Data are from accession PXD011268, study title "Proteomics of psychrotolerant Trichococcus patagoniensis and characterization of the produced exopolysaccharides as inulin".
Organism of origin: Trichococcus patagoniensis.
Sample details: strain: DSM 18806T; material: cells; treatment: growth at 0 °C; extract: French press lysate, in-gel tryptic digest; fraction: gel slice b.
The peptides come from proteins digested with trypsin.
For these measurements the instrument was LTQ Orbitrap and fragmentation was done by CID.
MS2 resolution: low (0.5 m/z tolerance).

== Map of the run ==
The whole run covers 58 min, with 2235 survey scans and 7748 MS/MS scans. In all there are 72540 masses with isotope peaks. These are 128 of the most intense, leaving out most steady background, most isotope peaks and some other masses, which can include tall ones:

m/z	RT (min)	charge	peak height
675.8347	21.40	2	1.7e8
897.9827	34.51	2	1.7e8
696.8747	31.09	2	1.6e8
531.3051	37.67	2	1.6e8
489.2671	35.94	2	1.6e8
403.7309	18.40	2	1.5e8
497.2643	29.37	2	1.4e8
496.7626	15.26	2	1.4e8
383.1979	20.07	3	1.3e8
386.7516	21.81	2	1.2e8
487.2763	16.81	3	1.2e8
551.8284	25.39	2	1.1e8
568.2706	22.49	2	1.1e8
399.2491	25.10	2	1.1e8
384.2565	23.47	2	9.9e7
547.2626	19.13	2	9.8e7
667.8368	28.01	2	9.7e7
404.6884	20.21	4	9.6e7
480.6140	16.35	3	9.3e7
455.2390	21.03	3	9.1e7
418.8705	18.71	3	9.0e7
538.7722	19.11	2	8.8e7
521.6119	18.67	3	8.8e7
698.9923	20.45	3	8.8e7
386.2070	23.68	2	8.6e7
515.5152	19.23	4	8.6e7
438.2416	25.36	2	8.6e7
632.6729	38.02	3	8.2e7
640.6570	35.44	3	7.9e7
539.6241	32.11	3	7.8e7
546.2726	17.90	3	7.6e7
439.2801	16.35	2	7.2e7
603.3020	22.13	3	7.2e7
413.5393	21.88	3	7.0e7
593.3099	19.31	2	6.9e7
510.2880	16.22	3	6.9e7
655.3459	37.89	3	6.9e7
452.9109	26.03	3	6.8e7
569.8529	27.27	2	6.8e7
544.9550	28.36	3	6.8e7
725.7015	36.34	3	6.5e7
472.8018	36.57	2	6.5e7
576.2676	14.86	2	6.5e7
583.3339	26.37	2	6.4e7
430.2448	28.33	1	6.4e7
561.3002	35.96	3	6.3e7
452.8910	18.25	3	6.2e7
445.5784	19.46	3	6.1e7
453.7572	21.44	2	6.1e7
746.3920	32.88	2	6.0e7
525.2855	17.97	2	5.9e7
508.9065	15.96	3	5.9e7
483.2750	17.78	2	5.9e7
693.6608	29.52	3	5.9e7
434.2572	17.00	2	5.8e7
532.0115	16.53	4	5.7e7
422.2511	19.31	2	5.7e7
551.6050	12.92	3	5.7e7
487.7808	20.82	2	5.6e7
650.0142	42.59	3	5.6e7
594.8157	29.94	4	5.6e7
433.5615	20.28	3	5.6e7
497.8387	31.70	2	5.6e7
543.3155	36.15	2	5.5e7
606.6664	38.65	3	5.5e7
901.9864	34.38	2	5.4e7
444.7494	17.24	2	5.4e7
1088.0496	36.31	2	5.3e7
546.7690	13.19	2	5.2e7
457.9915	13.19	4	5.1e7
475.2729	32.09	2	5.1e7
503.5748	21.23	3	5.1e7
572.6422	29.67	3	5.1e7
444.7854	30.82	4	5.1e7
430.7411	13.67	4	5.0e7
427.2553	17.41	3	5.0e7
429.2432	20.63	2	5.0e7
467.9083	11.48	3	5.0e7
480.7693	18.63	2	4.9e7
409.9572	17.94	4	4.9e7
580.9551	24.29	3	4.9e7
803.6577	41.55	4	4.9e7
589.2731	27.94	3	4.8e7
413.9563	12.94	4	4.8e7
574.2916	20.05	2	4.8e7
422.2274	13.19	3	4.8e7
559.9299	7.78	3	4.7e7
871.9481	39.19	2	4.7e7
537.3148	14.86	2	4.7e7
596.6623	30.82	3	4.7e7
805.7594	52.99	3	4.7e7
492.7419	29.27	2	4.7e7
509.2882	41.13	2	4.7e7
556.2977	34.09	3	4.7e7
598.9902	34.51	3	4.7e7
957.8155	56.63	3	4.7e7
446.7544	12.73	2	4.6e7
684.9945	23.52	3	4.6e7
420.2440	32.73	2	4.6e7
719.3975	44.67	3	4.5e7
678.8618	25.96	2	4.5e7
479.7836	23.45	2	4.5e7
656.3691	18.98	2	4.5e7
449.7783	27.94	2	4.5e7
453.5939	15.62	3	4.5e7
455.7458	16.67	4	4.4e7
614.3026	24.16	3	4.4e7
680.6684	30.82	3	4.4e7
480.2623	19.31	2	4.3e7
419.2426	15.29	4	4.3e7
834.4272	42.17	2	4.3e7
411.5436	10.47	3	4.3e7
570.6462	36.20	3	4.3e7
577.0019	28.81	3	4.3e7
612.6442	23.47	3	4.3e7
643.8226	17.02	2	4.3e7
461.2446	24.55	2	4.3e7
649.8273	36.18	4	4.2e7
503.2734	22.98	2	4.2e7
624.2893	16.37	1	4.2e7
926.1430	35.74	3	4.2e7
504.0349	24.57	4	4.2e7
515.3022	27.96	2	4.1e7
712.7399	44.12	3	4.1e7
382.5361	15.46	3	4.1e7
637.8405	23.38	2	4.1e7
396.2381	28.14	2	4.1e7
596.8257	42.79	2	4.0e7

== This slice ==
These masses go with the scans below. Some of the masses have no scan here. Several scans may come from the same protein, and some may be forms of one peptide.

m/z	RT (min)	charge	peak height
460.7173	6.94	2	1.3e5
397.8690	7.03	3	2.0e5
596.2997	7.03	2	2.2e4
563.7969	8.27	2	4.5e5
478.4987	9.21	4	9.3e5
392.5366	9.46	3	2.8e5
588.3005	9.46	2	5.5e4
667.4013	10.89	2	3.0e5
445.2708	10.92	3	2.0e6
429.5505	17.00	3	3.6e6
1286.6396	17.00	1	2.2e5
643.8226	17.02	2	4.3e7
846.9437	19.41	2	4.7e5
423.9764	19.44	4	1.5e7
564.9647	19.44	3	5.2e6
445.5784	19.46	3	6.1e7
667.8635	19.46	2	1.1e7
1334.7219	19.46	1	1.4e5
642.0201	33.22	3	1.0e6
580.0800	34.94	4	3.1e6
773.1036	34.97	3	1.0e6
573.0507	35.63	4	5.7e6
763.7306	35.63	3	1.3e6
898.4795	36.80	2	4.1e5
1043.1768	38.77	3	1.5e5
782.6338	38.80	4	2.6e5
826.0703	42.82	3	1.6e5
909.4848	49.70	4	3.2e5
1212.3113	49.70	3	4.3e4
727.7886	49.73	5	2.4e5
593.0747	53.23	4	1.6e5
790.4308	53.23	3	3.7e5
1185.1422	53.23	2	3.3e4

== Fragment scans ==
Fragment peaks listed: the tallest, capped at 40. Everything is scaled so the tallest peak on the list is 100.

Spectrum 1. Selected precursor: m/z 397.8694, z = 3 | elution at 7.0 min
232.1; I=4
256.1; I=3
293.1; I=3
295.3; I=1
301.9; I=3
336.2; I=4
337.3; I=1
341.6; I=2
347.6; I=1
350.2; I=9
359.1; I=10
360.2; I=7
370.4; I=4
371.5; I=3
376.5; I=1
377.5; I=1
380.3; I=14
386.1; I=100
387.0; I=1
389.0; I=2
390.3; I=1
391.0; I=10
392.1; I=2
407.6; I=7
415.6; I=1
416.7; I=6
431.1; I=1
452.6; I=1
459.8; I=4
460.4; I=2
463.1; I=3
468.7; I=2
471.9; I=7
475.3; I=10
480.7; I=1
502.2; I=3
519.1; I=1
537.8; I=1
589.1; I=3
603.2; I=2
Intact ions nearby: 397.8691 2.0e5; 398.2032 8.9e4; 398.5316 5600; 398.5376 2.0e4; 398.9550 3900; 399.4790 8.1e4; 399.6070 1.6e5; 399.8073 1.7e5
Rank 1: VRVM[+15.9949]TNDQGR (99%)
Protein: Translation initiation factor IF-2 (infB, A0A2T5IKA0)
What each peak is:
- b6++, 359.1
- y4+, 475.3
- b6-H2O++, 350.2
- b7++, 416.7
- y2+, 232.1
- y5+, 589.1
- b2+, 256.1
- b4+, 502.2

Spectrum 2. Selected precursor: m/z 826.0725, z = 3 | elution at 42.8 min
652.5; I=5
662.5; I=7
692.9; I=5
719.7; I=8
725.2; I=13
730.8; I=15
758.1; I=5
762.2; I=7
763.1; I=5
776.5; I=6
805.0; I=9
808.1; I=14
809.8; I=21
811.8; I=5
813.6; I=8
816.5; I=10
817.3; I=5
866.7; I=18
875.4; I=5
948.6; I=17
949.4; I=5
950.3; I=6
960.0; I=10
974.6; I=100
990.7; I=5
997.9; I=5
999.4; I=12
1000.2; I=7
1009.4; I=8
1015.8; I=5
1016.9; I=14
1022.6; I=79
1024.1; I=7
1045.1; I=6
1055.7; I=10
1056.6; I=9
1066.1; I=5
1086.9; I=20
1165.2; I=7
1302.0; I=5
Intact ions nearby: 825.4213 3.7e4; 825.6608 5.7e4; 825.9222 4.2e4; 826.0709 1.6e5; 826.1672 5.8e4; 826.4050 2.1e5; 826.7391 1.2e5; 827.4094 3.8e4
Rank 1: FRELPETFVYTDGMNVMEVAK (90%)
Protein: Translation initiation factor IF-2 (infB, A0A2T5IKA0)
What each peak is:
- y18++, 1022.6
- y19++, 1086.9
- y20++, 1165.2

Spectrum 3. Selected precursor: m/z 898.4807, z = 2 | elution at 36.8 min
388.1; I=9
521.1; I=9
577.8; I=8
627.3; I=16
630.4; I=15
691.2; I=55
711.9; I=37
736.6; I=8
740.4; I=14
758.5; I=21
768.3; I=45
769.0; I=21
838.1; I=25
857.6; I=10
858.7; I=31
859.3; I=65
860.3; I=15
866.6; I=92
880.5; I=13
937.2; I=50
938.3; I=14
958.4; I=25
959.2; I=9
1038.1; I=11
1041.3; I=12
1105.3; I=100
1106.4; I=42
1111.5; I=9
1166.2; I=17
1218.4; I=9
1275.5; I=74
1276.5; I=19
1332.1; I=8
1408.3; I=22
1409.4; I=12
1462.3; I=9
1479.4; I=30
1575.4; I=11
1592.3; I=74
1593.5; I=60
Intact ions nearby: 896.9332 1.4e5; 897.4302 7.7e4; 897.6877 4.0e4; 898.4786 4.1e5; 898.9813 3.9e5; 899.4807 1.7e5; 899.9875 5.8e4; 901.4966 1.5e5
Rank 1: LFLM[+15.9949]GIM[+15.9949]VTQNQALGK (99%)
Protein: Translation initiation factor IF-2 (infB, A0A2T5IKA0)
What each peak is:
- y10+, 1105.3
- y12+, 1275.5
- y8+, 859.3
- b6+, 691.2
- b8+, 937.2
- y14++, 768.3
- y10+ isotope, 1106.4
- y13++, 711.9
- b13+, 1479.4
- b7+, 838.1
- y9+, 958.4
- b12+, 1408.3
- y12+ isotope, 1276.5
- b10+, 1166.2
- y6+, 630.4
- y8+ isotope, 860.3
- b8+ isotope, 938.3
- b12+ isotope, 1409.4
- b9+, 1038.1
- b4+, 521.1
- y9+ isotope, 959.2
- y11+, 1218.4
- y4+, 388.1
- b5+, 577.8

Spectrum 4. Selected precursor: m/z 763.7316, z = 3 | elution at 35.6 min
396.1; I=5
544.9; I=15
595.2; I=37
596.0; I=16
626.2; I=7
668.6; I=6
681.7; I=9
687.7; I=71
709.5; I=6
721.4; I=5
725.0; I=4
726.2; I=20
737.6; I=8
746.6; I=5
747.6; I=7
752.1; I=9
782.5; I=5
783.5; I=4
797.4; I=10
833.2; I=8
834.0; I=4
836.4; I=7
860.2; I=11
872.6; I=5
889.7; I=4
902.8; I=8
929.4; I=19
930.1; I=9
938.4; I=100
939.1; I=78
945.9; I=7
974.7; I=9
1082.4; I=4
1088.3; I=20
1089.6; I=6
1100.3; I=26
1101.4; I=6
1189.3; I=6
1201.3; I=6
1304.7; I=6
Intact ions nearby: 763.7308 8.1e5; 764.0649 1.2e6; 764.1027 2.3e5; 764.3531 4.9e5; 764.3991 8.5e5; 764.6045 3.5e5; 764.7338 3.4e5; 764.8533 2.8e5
Rank 1: IDGKPITFLDTPGHAAFTTMR (99%)
Protein: Translation initiation factor IF-2 (infB, A0A2T5IKA0)
What each peak is:
- y17++, 938.4
- y19+++, 687.7
- y11++, 595.2
- b10+, 1100.3
- y6+, 726.2
- y10+ or y20++, 1088.3
- y17-H2O++, 929.4
- y10++, 544.9
- y7+, 797.4
- y19-H2O+++, 681.7
- y15++, 833.2
- y11+, 1189.3
- y13++, 709.5
- b10+ isotope, 1101.4
- b11+, 1201.3
- b4-H2O+, 396.1
- b8+, 872.6
- y16++, 889.7
- b10-H2O+, 1082.4

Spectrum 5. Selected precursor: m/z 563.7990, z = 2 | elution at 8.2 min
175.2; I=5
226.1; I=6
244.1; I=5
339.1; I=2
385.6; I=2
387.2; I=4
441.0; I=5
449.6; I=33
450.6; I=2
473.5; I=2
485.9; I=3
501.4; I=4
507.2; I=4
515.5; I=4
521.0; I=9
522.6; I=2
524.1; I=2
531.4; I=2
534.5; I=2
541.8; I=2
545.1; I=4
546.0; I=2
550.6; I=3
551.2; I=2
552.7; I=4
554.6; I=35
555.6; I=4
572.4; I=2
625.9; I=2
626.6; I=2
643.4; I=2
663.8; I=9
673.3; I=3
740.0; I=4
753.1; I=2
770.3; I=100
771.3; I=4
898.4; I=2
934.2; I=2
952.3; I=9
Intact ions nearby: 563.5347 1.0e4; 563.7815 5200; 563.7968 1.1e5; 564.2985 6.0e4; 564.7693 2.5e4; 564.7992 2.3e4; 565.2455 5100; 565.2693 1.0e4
Rank 1: IDKPTANPDR (99%)
Protein: Translation initiation factor IF-2 (infB, A0A2T5IKA0)
What each peak is:
- y7+, 770.3
- precursor-H2O++, 554.6
- y8++, 449.6
- b9+, 952.3
- y1+, 175.2
- y3+, 387.2
- y4+, 501.4
- y7+ isotope, 771.3
- y6+, 673.3
- y7++, 385.6
- y5+, 572.4
- b3-H2O+, 339.1

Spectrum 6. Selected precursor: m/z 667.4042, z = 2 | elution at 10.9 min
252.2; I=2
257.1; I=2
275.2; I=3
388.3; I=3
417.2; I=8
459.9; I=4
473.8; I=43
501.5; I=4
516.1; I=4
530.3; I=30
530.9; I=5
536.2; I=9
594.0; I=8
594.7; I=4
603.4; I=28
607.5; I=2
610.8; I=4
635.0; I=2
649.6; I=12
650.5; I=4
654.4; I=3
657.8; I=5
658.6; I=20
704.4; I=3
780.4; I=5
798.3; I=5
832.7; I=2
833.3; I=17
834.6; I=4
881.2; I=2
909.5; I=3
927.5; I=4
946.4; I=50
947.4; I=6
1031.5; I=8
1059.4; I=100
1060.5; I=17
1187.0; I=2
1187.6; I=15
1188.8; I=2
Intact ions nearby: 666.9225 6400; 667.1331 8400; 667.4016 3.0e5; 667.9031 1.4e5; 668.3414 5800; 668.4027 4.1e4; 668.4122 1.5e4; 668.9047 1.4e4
Rank 1: LHREPAEIIKK (99%)
Protein: Translation initiation factor IF-2 (infB, A0A2T5IKA0)
What each peak is:
- b9+, 1059.4
- b8+, 946.4
- b8++, 473.8
- b9++, 530.3
- precursor-H2O++, 658.6
- b9+ isotope, 1060.5
- b7+, 833.3
- b10+, 1187.6
- b4+, 536.2
- b7++, 417.2
- a9+, 1031.5
- b8+ isotope, 947.4
- y7-H2O+, 780.4
- y7+, 798.3
- y10++, 610.8
- y4+, 501.5
- y8+, 927.5
- y3+, 388.3
- y2+, 275.2
- b6+, 704.4
- y8-H2O+, 909.5
- b10+ isotope, 1188.8
- y2-H2O+, 257.1

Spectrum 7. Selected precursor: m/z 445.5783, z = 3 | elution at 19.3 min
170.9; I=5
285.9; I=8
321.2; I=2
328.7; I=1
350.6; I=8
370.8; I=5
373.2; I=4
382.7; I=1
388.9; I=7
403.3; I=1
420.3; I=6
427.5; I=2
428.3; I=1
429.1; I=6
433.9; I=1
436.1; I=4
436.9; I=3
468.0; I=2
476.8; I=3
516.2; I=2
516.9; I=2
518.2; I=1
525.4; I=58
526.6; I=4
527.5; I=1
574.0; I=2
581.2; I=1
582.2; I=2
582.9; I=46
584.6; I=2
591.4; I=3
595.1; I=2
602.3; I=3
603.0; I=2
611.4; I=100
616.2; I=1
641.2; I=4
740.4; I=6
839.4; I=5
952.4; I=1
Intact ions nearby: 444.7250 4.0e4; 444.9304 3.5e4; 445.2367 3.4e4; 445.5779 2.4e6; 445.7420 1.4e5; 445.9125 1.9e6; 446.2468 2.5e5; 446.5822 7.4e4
Rank 1: IGDPIVVGNTHGR (99%)
Protein: Translation initiation factor IF-2 (infB, A0A2T5IKA0)
What each peak is:
- y12++, 611.4
- y10++, 525.4
- y11++, 582.9
- b3+, 285.9
- y10+++, 350.6
- y11+++, 388.9
- y7+, 740.4
- y8++, 420.3
- y8+, 839.4
- b2+, 170.9
- y7++, 370.8
- y6+, 641.2
- y9++, 476.8
- y12-H2O++, 602.3
- b6+, 595.1
- y10-H2O++, 516.2
- y9+, 952.4

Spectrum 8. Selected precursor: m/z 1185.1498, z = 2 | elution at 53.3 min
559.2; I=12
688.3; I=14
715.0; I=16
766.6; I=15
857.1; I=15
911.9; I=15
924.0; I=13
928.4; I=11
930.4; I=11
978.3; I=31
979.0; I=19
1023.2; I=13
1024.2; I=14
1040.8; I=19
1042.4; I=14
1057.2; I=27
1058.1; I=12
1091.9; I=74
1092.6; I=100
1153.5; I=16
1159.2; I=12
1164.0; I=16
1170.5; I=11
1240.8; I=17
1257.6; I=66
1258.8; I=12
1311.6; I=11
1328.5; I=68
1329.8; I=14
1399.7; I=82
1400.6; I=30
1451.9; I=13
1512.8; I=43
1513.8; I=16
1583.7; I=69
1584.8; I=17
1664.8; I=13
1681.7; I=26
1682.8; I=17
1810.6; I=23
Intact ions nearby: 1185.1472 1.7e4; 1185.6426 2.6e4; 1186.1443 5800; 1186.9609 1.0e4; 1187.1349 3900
Rank 1: ADVQGSVEALAASLQKIEVEGVR (99%)
Protein: Translation initiation factor IF-2 (infB, A0A2T5IKA0)
What each peak is:
- y13+, 1399.7
- y21++, 1091.9
- y15+, 1583.7
- y12+, 1328.5
- y11+, 1257.6
- y14+, 1512.8
- y19++, 978.3
- y13+ isotope, 1400.6
- y9+, 1057.2
- b17+, 1681.7
- b18+, 1810.6
- y15+ isotope, 1584.8
- b17+ isotope, 1682.8
- y14+ isotope, 1513.8
- y10-NH3+, 1153.5
- b9+, 857.1
- y6+, 688.3
- y20++, 1042.4
- b11-NH3+, 1024.2
- b11-H2O+, 1023.2
- b17-NH3+, 1664.8
- y9+ isotope, 1058.1
- y5+, 559.2
- y11+ isotope, 1258.8
- y10+, 1170.5
- y12-NH3+, 1311.6

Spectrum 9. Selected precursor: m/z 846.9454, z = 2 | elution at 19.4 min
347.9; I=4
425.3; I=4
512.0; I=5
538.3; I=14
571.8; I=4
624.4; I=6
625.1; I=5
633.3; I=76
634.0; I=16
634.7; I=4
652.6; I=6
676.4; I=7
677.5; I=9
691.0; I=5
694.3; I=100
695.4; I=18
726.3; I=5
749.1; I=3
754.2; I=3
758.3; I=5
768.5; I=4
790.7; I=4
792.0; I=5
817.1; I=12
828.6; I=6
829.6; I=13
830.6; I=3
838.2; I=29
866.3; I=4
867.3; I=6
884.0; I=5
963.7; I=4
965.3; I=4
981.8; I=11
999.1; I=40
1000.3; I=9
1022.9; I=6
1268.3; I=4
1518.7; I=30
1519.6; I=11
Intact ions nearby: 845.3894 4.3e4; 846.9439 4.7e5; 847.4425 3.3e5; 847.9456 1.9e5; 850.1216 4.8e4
Rank 1: IQADNENVDIRLHR (99%)
Protein: Translation initiation factor IF-2 (infB, A0A2T5IKA0)
What each peak is:
- y5+, 694.3
- y10++, 633.3
- b9+, 999.1
- b13+, 1518.7
- precursor-H2O++, 838.2
- y5+ isotope, 695.4
- b13+ isotope, 1519.6
- b9+ isotope, 1000.3
- y5-NH3+, 677.5
- y5-H2O+, 676.4
- b8-NH3+, 867.3
- y10-H2O++, 624.4
- y8++, 512.0
- y12++, 726.3
- b11++, 634.7
- y3+, 425.3
- b8-H2O+, 866.3

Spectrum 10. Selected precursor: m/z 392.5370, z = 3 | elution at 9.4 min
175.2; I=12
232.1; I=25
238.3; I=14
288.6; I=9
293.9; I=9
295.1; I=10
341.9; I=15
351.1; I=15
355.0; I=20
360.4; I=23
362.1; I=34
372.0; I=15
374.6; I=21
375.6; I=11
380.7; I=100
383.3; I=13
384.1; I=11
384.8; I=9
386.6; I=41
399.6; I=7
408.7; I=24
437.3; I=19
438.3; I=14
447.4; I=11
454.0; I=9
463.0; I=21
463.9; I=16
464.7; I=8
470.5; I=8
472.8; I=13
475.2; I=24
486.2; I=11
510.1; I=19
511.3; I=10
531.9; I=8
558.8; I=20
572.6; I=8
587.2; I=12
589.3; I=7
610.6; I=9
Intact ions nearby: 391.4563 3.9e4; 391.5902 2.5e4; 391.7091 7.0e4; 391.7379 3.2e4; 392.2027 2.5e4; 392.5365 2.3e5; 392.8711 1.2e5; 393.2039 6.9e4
Against scan 1, this peptide measures about 16.00 Da lighter. The peaks in common include scan 1's y2+, y4+ and y5+. Moved by the same mass, divided by the ion's charge: scan 1's b4+ to 486.2, b6++ to 351.1, b7++ to 408.7.
Rank 1: VRVMTNDQGR (99%)
Protein: Translation initiation factor IF-2 (infB, A0A2T5IKA0)
What each peak is:
- precursor-H2O+++, 386.6
- y2+, 232.1
- y4+, 475.2
- b7++, 408.7
- b6++, 351.1
- b8++, 472.8
- b5+, 587.2
- y1+, 175.2
- b4+, 486.2
- y5++, 295.1
- y5+, 589.3
- b7-H2O++, 399.6

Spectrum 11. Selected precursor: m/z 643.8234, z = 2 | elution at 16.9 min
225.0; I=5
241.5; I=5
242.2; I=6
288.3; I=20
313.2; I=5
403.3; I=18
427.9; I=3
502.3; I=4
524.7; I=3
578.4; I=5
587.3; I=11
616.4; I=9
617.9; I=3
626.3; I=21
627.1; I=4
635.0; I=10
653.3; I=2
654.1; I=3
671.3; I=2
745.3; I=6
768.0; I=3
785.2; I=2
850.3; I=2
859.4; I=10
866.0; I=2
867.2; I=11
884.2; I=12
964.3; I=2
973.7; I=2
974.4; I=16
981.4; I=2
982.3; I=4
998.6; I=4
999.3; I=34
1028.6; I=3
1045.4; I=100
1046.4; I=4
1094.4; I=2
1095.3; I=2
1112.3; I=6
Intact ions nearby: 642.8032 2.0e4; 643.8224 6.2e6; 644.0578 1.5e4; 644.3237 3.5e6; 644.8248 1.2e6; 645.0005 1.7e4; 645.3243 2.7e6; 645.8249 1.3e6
Relative to scan 9, the neutral mass is about 406.24 Da lighter. The peaks in common include that scan's b9+. Shifted by that mass: scan 9's b13+ to 1112.3 (b10+ here), y5+ to 288.3 (y2+ here).
Rank 1: IQADNENVDIR (99%)
Protein: Translation initiation factor IF-2 (infB, A0A2T5IKA0)
What each peak is:
- y9+, 1045.4
- b9+, 999.3
- y2+, 288.3
- y3+, 403.3
- y8+, 974.4
- b8+, 884.2
- y10++, 587.3
- b8-NH3+, 867.2
- y7+, 859.4
- precursor-H2O++, 635.0
- y5+, 616.4
- b2+, 242.2
- b10+, 1112.3
- y6+, 745.3
- b3+, 313.2
- b2-NH3+, 225.0
- b9-NH3+, 982.3
- y4+, 502.3
- y9+ isotope, 1046.4
- b6-NH3+, 654.1
- y9-NH3+, 1028.6
- b6+, 671.3
- b9-H2O+, 981.4
- b7+, 785.2
- b6-H2O+, 653.3

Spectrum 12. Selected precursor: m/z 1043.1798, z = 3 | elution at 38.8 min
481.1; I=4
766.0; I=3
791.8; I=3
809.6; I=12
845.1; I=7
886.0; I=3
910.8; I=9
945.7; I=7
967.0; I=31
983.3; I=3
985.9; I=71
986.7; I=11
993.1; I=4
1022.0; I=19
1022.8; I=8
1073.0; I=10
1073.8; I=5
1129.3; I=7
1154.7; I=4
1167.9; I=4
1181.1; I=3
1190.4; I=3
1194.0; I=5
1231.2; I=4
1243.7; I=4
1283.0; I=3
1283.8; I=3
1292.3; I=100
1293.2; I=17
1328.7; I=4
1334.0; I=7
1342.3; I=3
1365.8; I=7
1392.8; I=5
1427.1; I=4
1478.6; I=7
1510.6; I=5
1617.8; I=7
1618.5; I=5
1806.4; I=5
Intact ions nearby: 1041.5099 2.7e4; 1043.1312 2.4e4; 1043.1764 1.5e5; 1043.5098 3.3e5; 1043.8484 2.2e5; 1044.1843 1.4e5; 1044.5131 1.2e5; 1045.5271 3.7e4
Rank 1: TAGPAM[+15.9949]PVEITGLNAAPQAGDHFVVFEDEK (90%)
Protein: Translation initiation factor IF-2 (infB, A0A2T5IKA0)
What each peak is:
- y24++, 1292.3
- y28+++, 985.9
- y27+++, 967.0
- y14++, 809.6
- y20++, 1073.0
- y25+++, 910.8
- y15++, 845.1
- y14+, 1617.8
- y25++, 1365.8
- y22++, 1194.0
- b25++, 1231.2
- y23++, 1243.7
- b28++, 1427.1

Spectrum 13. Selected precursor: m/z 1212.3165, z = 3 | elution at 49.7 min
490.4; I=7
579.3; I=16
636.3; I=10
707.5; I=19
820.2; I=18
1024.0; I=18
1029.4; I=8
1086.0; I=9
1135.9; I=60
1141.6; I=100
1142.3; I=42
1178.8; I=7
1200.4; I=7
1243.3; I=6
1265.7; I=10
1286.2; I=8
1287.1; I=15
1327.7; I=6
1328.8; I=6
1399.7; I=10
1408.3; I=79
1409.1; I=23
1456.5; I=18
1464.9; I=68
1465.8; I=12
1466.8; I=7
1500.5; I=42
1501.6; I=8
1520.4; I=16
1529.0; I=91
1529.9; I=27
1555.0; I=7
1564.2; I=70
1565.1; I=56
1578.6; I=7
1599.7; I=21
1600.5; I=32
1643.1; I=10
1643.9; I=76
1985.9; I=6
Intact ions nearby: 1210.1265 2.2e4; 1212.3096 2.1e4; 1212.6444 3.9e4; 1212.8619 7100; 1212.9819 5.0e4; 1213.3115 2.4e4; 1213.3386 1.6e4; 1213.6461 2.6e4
Rank 1: IVHSAAGAINESDVTLAAASNAIMIGFNVRPTPQAK (90%)
Protein: Translation initiation factor IF-2 (infB, A0A2T5IKA0)
What each peak is:
- y34+++, 1141.6
- y30++, 1529.0
- y27++, 1408.3
- y31++, 1564.2
- y28++, 1464.9
- y22++ or y34-H2O+++, 1135.9
- y29++, 1500.5
- y32++, 1599.7
- b8+, 707.5
- b9+, 820.2
- b22-NH3++ or b22-H2O++, 1024.0
- b6+, 579.3
- y25++, 1287.1
- y27-NH3++ or y27-H2O++, 1399.7
- b13+, 1265.7
- b7+, 636.3
- y15+ or y33++, 1643.1
- y21++, 1086.0
- y20++, 1029.4
- b16+, 1578.6
- b5-H2O+, 490.4
- y19+, 1985.9
- y24++, 1243.3
- y12+ isotope, 1328.8
- y12+, 1327.7

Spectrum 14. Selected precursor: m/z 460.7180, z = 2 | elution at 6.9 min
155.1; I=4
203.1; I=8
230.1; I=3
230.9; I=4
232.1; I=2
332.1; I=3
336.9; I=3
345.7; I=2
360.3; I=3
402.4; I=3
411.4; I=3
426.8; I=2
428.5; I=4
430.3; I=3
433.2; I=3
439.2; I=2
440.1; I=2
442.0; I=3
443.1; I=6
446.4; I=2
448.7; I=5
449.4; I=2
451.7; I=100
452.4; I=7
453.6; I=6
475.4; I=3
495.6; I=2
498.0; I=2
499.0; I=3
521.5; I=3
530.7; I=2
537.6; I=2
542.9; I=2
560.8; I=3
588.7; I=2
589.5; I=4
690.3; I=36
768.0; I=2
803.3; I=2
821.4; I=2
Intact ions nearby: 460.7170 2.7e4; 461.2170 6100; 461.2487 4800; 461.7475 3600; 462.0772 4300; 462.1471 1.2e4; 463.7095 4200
Against scan 10, this peptide measures about 255.17 Da lighter. Shared peaks include scan 10's y2+, y4+ and y5+. Shifted by that mass: scan 10's b5+ to 332.1 (b3+ here).
Rank 1: VMTNDQGR (99%)
Protein: Translation initiation factor IF-2 (infB, A0A2T5IKA0)
What each peak is:
- precursor-H2O++, 451.7
- y6+, 690.3
- a2+, 203.1
- y5+, 589.5
- y4+, 475.4
- y3+, 360.3
- b3+, 332.1
- y7++, 411.4
- y7-H2O+, 803.3
- y2+, 232.1

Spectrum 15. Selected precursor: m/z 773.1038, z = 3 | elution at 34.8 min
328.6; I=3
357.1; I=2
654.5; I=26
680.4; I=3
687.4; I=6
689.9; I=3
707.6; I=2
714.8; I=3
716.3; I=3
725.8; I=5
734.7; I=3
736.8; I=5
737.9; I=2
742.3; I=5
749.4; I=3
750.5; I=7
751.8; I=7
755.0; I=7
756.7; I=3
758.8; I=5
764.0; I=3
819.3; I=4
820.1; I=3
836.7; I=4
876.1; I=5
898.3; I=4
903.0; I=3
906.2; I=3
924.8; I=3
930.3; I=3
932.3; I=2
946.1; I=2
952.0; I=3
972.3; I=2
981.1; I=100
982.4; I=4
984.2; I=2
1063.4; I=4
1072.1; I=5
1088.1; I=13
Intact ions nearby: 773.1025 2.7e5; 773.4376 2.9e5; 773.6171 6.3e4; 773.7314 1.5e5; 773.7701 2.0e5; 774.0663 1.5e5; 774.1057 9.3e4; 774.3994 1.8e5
Rank 1: AADVPIIVAVNKIDKPTANPDR (90%)
Protein: Translation initiation factor IF-2 (infB, A0A2T5IKA0)
What each peak is:
- y18++, 981.1
- y18+++, 654.5
- y20++, 1088.1
- y16++, 876.1
- b21++, 1072.1
- y8+, 898.3
- y13++, 734.7
- b7+, 680.4
- b4+, 357.1

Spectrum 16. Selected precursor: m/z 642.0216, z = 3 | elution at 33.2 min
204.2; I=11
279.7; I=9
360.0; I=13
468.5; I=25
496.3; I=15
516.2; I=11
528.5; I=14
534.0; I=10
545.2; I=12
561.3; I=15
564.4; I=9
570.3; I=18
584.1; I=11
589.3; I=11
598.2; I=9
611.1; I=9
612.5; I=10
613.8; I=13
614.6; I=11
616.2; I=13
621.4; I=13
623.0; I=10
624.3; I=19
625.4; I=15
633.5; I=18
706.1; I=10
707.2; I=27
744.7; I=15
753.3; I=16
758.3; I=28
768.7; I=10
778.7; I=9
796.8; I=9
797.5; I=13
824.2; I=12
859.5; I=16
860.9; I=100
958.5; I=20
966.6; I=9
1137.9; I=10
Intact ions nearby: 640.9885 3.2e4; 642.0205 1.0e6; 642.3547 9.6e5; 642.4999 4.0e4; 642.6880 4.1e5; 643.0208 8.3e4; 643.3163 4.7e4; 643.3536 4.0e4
Relative to scan 3, the neutral mass is about 128.10 Da heavier. The peaks in common include that scan's y8+ and y9+. Moved by the same mass: scan 3's b7+ to 966.6 (b8+ here), y4+ to 516.2 (y5+ here), y6+ to 758.3 (y7+ here).
Rank 1: KLFLM[+15.9949]GIM[+15.9949]VTQNQALGK (90%)
Protein: Translation initiation factor IF-2 (infB, A0A2T5IKA0)
What each peak is:
- b15++, 860.9
- y7+, 758.3
- y9+, 958.5
- y8+, 859.5
- a5+, 621.4
- y2+, 204.2
- b10++, 584.1
- y5+, 516.2
- y14++ or b13++, 768.7
- b8+, 966.6

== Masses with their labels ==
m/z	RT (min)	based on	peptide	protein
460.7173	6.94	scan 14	VMTNDQGR	infB
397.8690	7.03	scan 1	VRVM[+15.9949]TNDQGR	infB
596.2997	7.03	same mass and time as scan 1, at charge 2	VRVM[+15.9949]TNDQGR	infB
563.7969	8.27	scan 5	IDKPTANPDR	infB
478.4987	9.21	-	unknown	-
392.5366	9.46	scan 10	VRVMTNDQGR	infB
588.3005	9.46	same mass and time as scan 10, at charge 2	VRVMTNDQGR	infB
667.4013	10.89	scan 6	LHREPAEIIKK	infB
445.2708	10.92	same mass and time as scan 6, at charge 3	LHREPAEIIKK	infB
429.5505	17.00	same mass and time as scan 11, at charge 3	IQADNENVDIR	infB
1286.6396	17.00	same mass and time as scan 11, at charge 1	IQADNENVDIR	infB
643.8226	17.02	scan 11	IQADNENVDIR	infB
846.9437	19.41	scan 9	IQADNENVDIRLHR	infB
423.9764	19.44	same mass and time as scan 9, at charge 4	IQADNENVDIRLHR	infB
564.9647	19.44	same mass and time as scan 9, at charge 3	IQADNENVDIRLHR	infB
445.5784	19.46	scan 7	IGDPIVVGNTHGR	infB
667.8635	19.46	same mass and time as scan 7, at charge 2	IGDPIVVGNTHGR	infB
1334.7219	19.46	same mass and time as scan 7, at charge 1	IGDPIVVGNTHGR	infB
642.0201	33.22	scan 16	KLFLM[+15.9949]GIM[+15.9949]VTQNQALGK	infB
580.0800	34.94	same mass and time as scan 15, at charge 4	AADVPIIVAVNKIDKPTANPDR	infB
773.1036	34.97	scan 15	AADVPIIVAVNKIDKPTANPDR	infB
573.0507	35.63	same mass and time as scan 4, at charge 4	IDGKPITFLDTPGHAAFTTMR	infB
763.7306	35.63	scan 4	IDGKPITFLDTPGHAAFTTMR	infB
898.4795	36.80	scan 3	LFLM[+15.9949]GIM[+15.9949]VTQNQALGK	infB
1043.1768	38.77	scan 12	TAGPAM[+15.9949]PVEITGLNAAPQAGDHFVVFEDEK	infB
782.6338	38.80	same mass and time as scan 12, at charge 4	TAGPAM[+15.9949]PVEITGLNAAPQAGDHFVVFEDEK	infB
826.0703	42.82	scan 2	FRELPETFVYTDGMNVMEVAK	infB
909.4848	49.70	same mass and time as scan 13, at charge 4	IVHSAAGAINESDVTLAAASNAIMIGFNVRPTPQAK	infB
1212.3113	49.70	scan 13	IVHSAAGAINESDVTLAAASNAIMIGFNVRPTPQAK	infB
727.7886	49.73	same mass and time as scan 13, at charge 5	IVHSAAGAINESDVTLAAASNAIMIGFNVRPTPQAK	infB
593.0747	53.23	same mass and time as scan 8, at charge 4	ADVQGSVEALAASLQKIEVEGVR	infB
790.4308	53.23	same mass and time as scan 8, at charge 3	ADVQGSVEALAASLQKIEVEGVR	infB
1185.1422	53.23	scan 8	ADVQGSVEALAASLQKIEVEGVR	infB

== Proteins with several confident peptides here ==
- Scans 1, 2, 3, 4, 5, 6, 7, 8, 9, 10, 11, 12, 13, 14, 15 and 16: 15 peptides of Translation initiation factor IF-2 (infB, A0A2T5IKA0). These scans cover residues 231-251, 253-279, 365-385, 418-439, 523-545, 549-578, 625-647 and 650-699 of its 817 residues.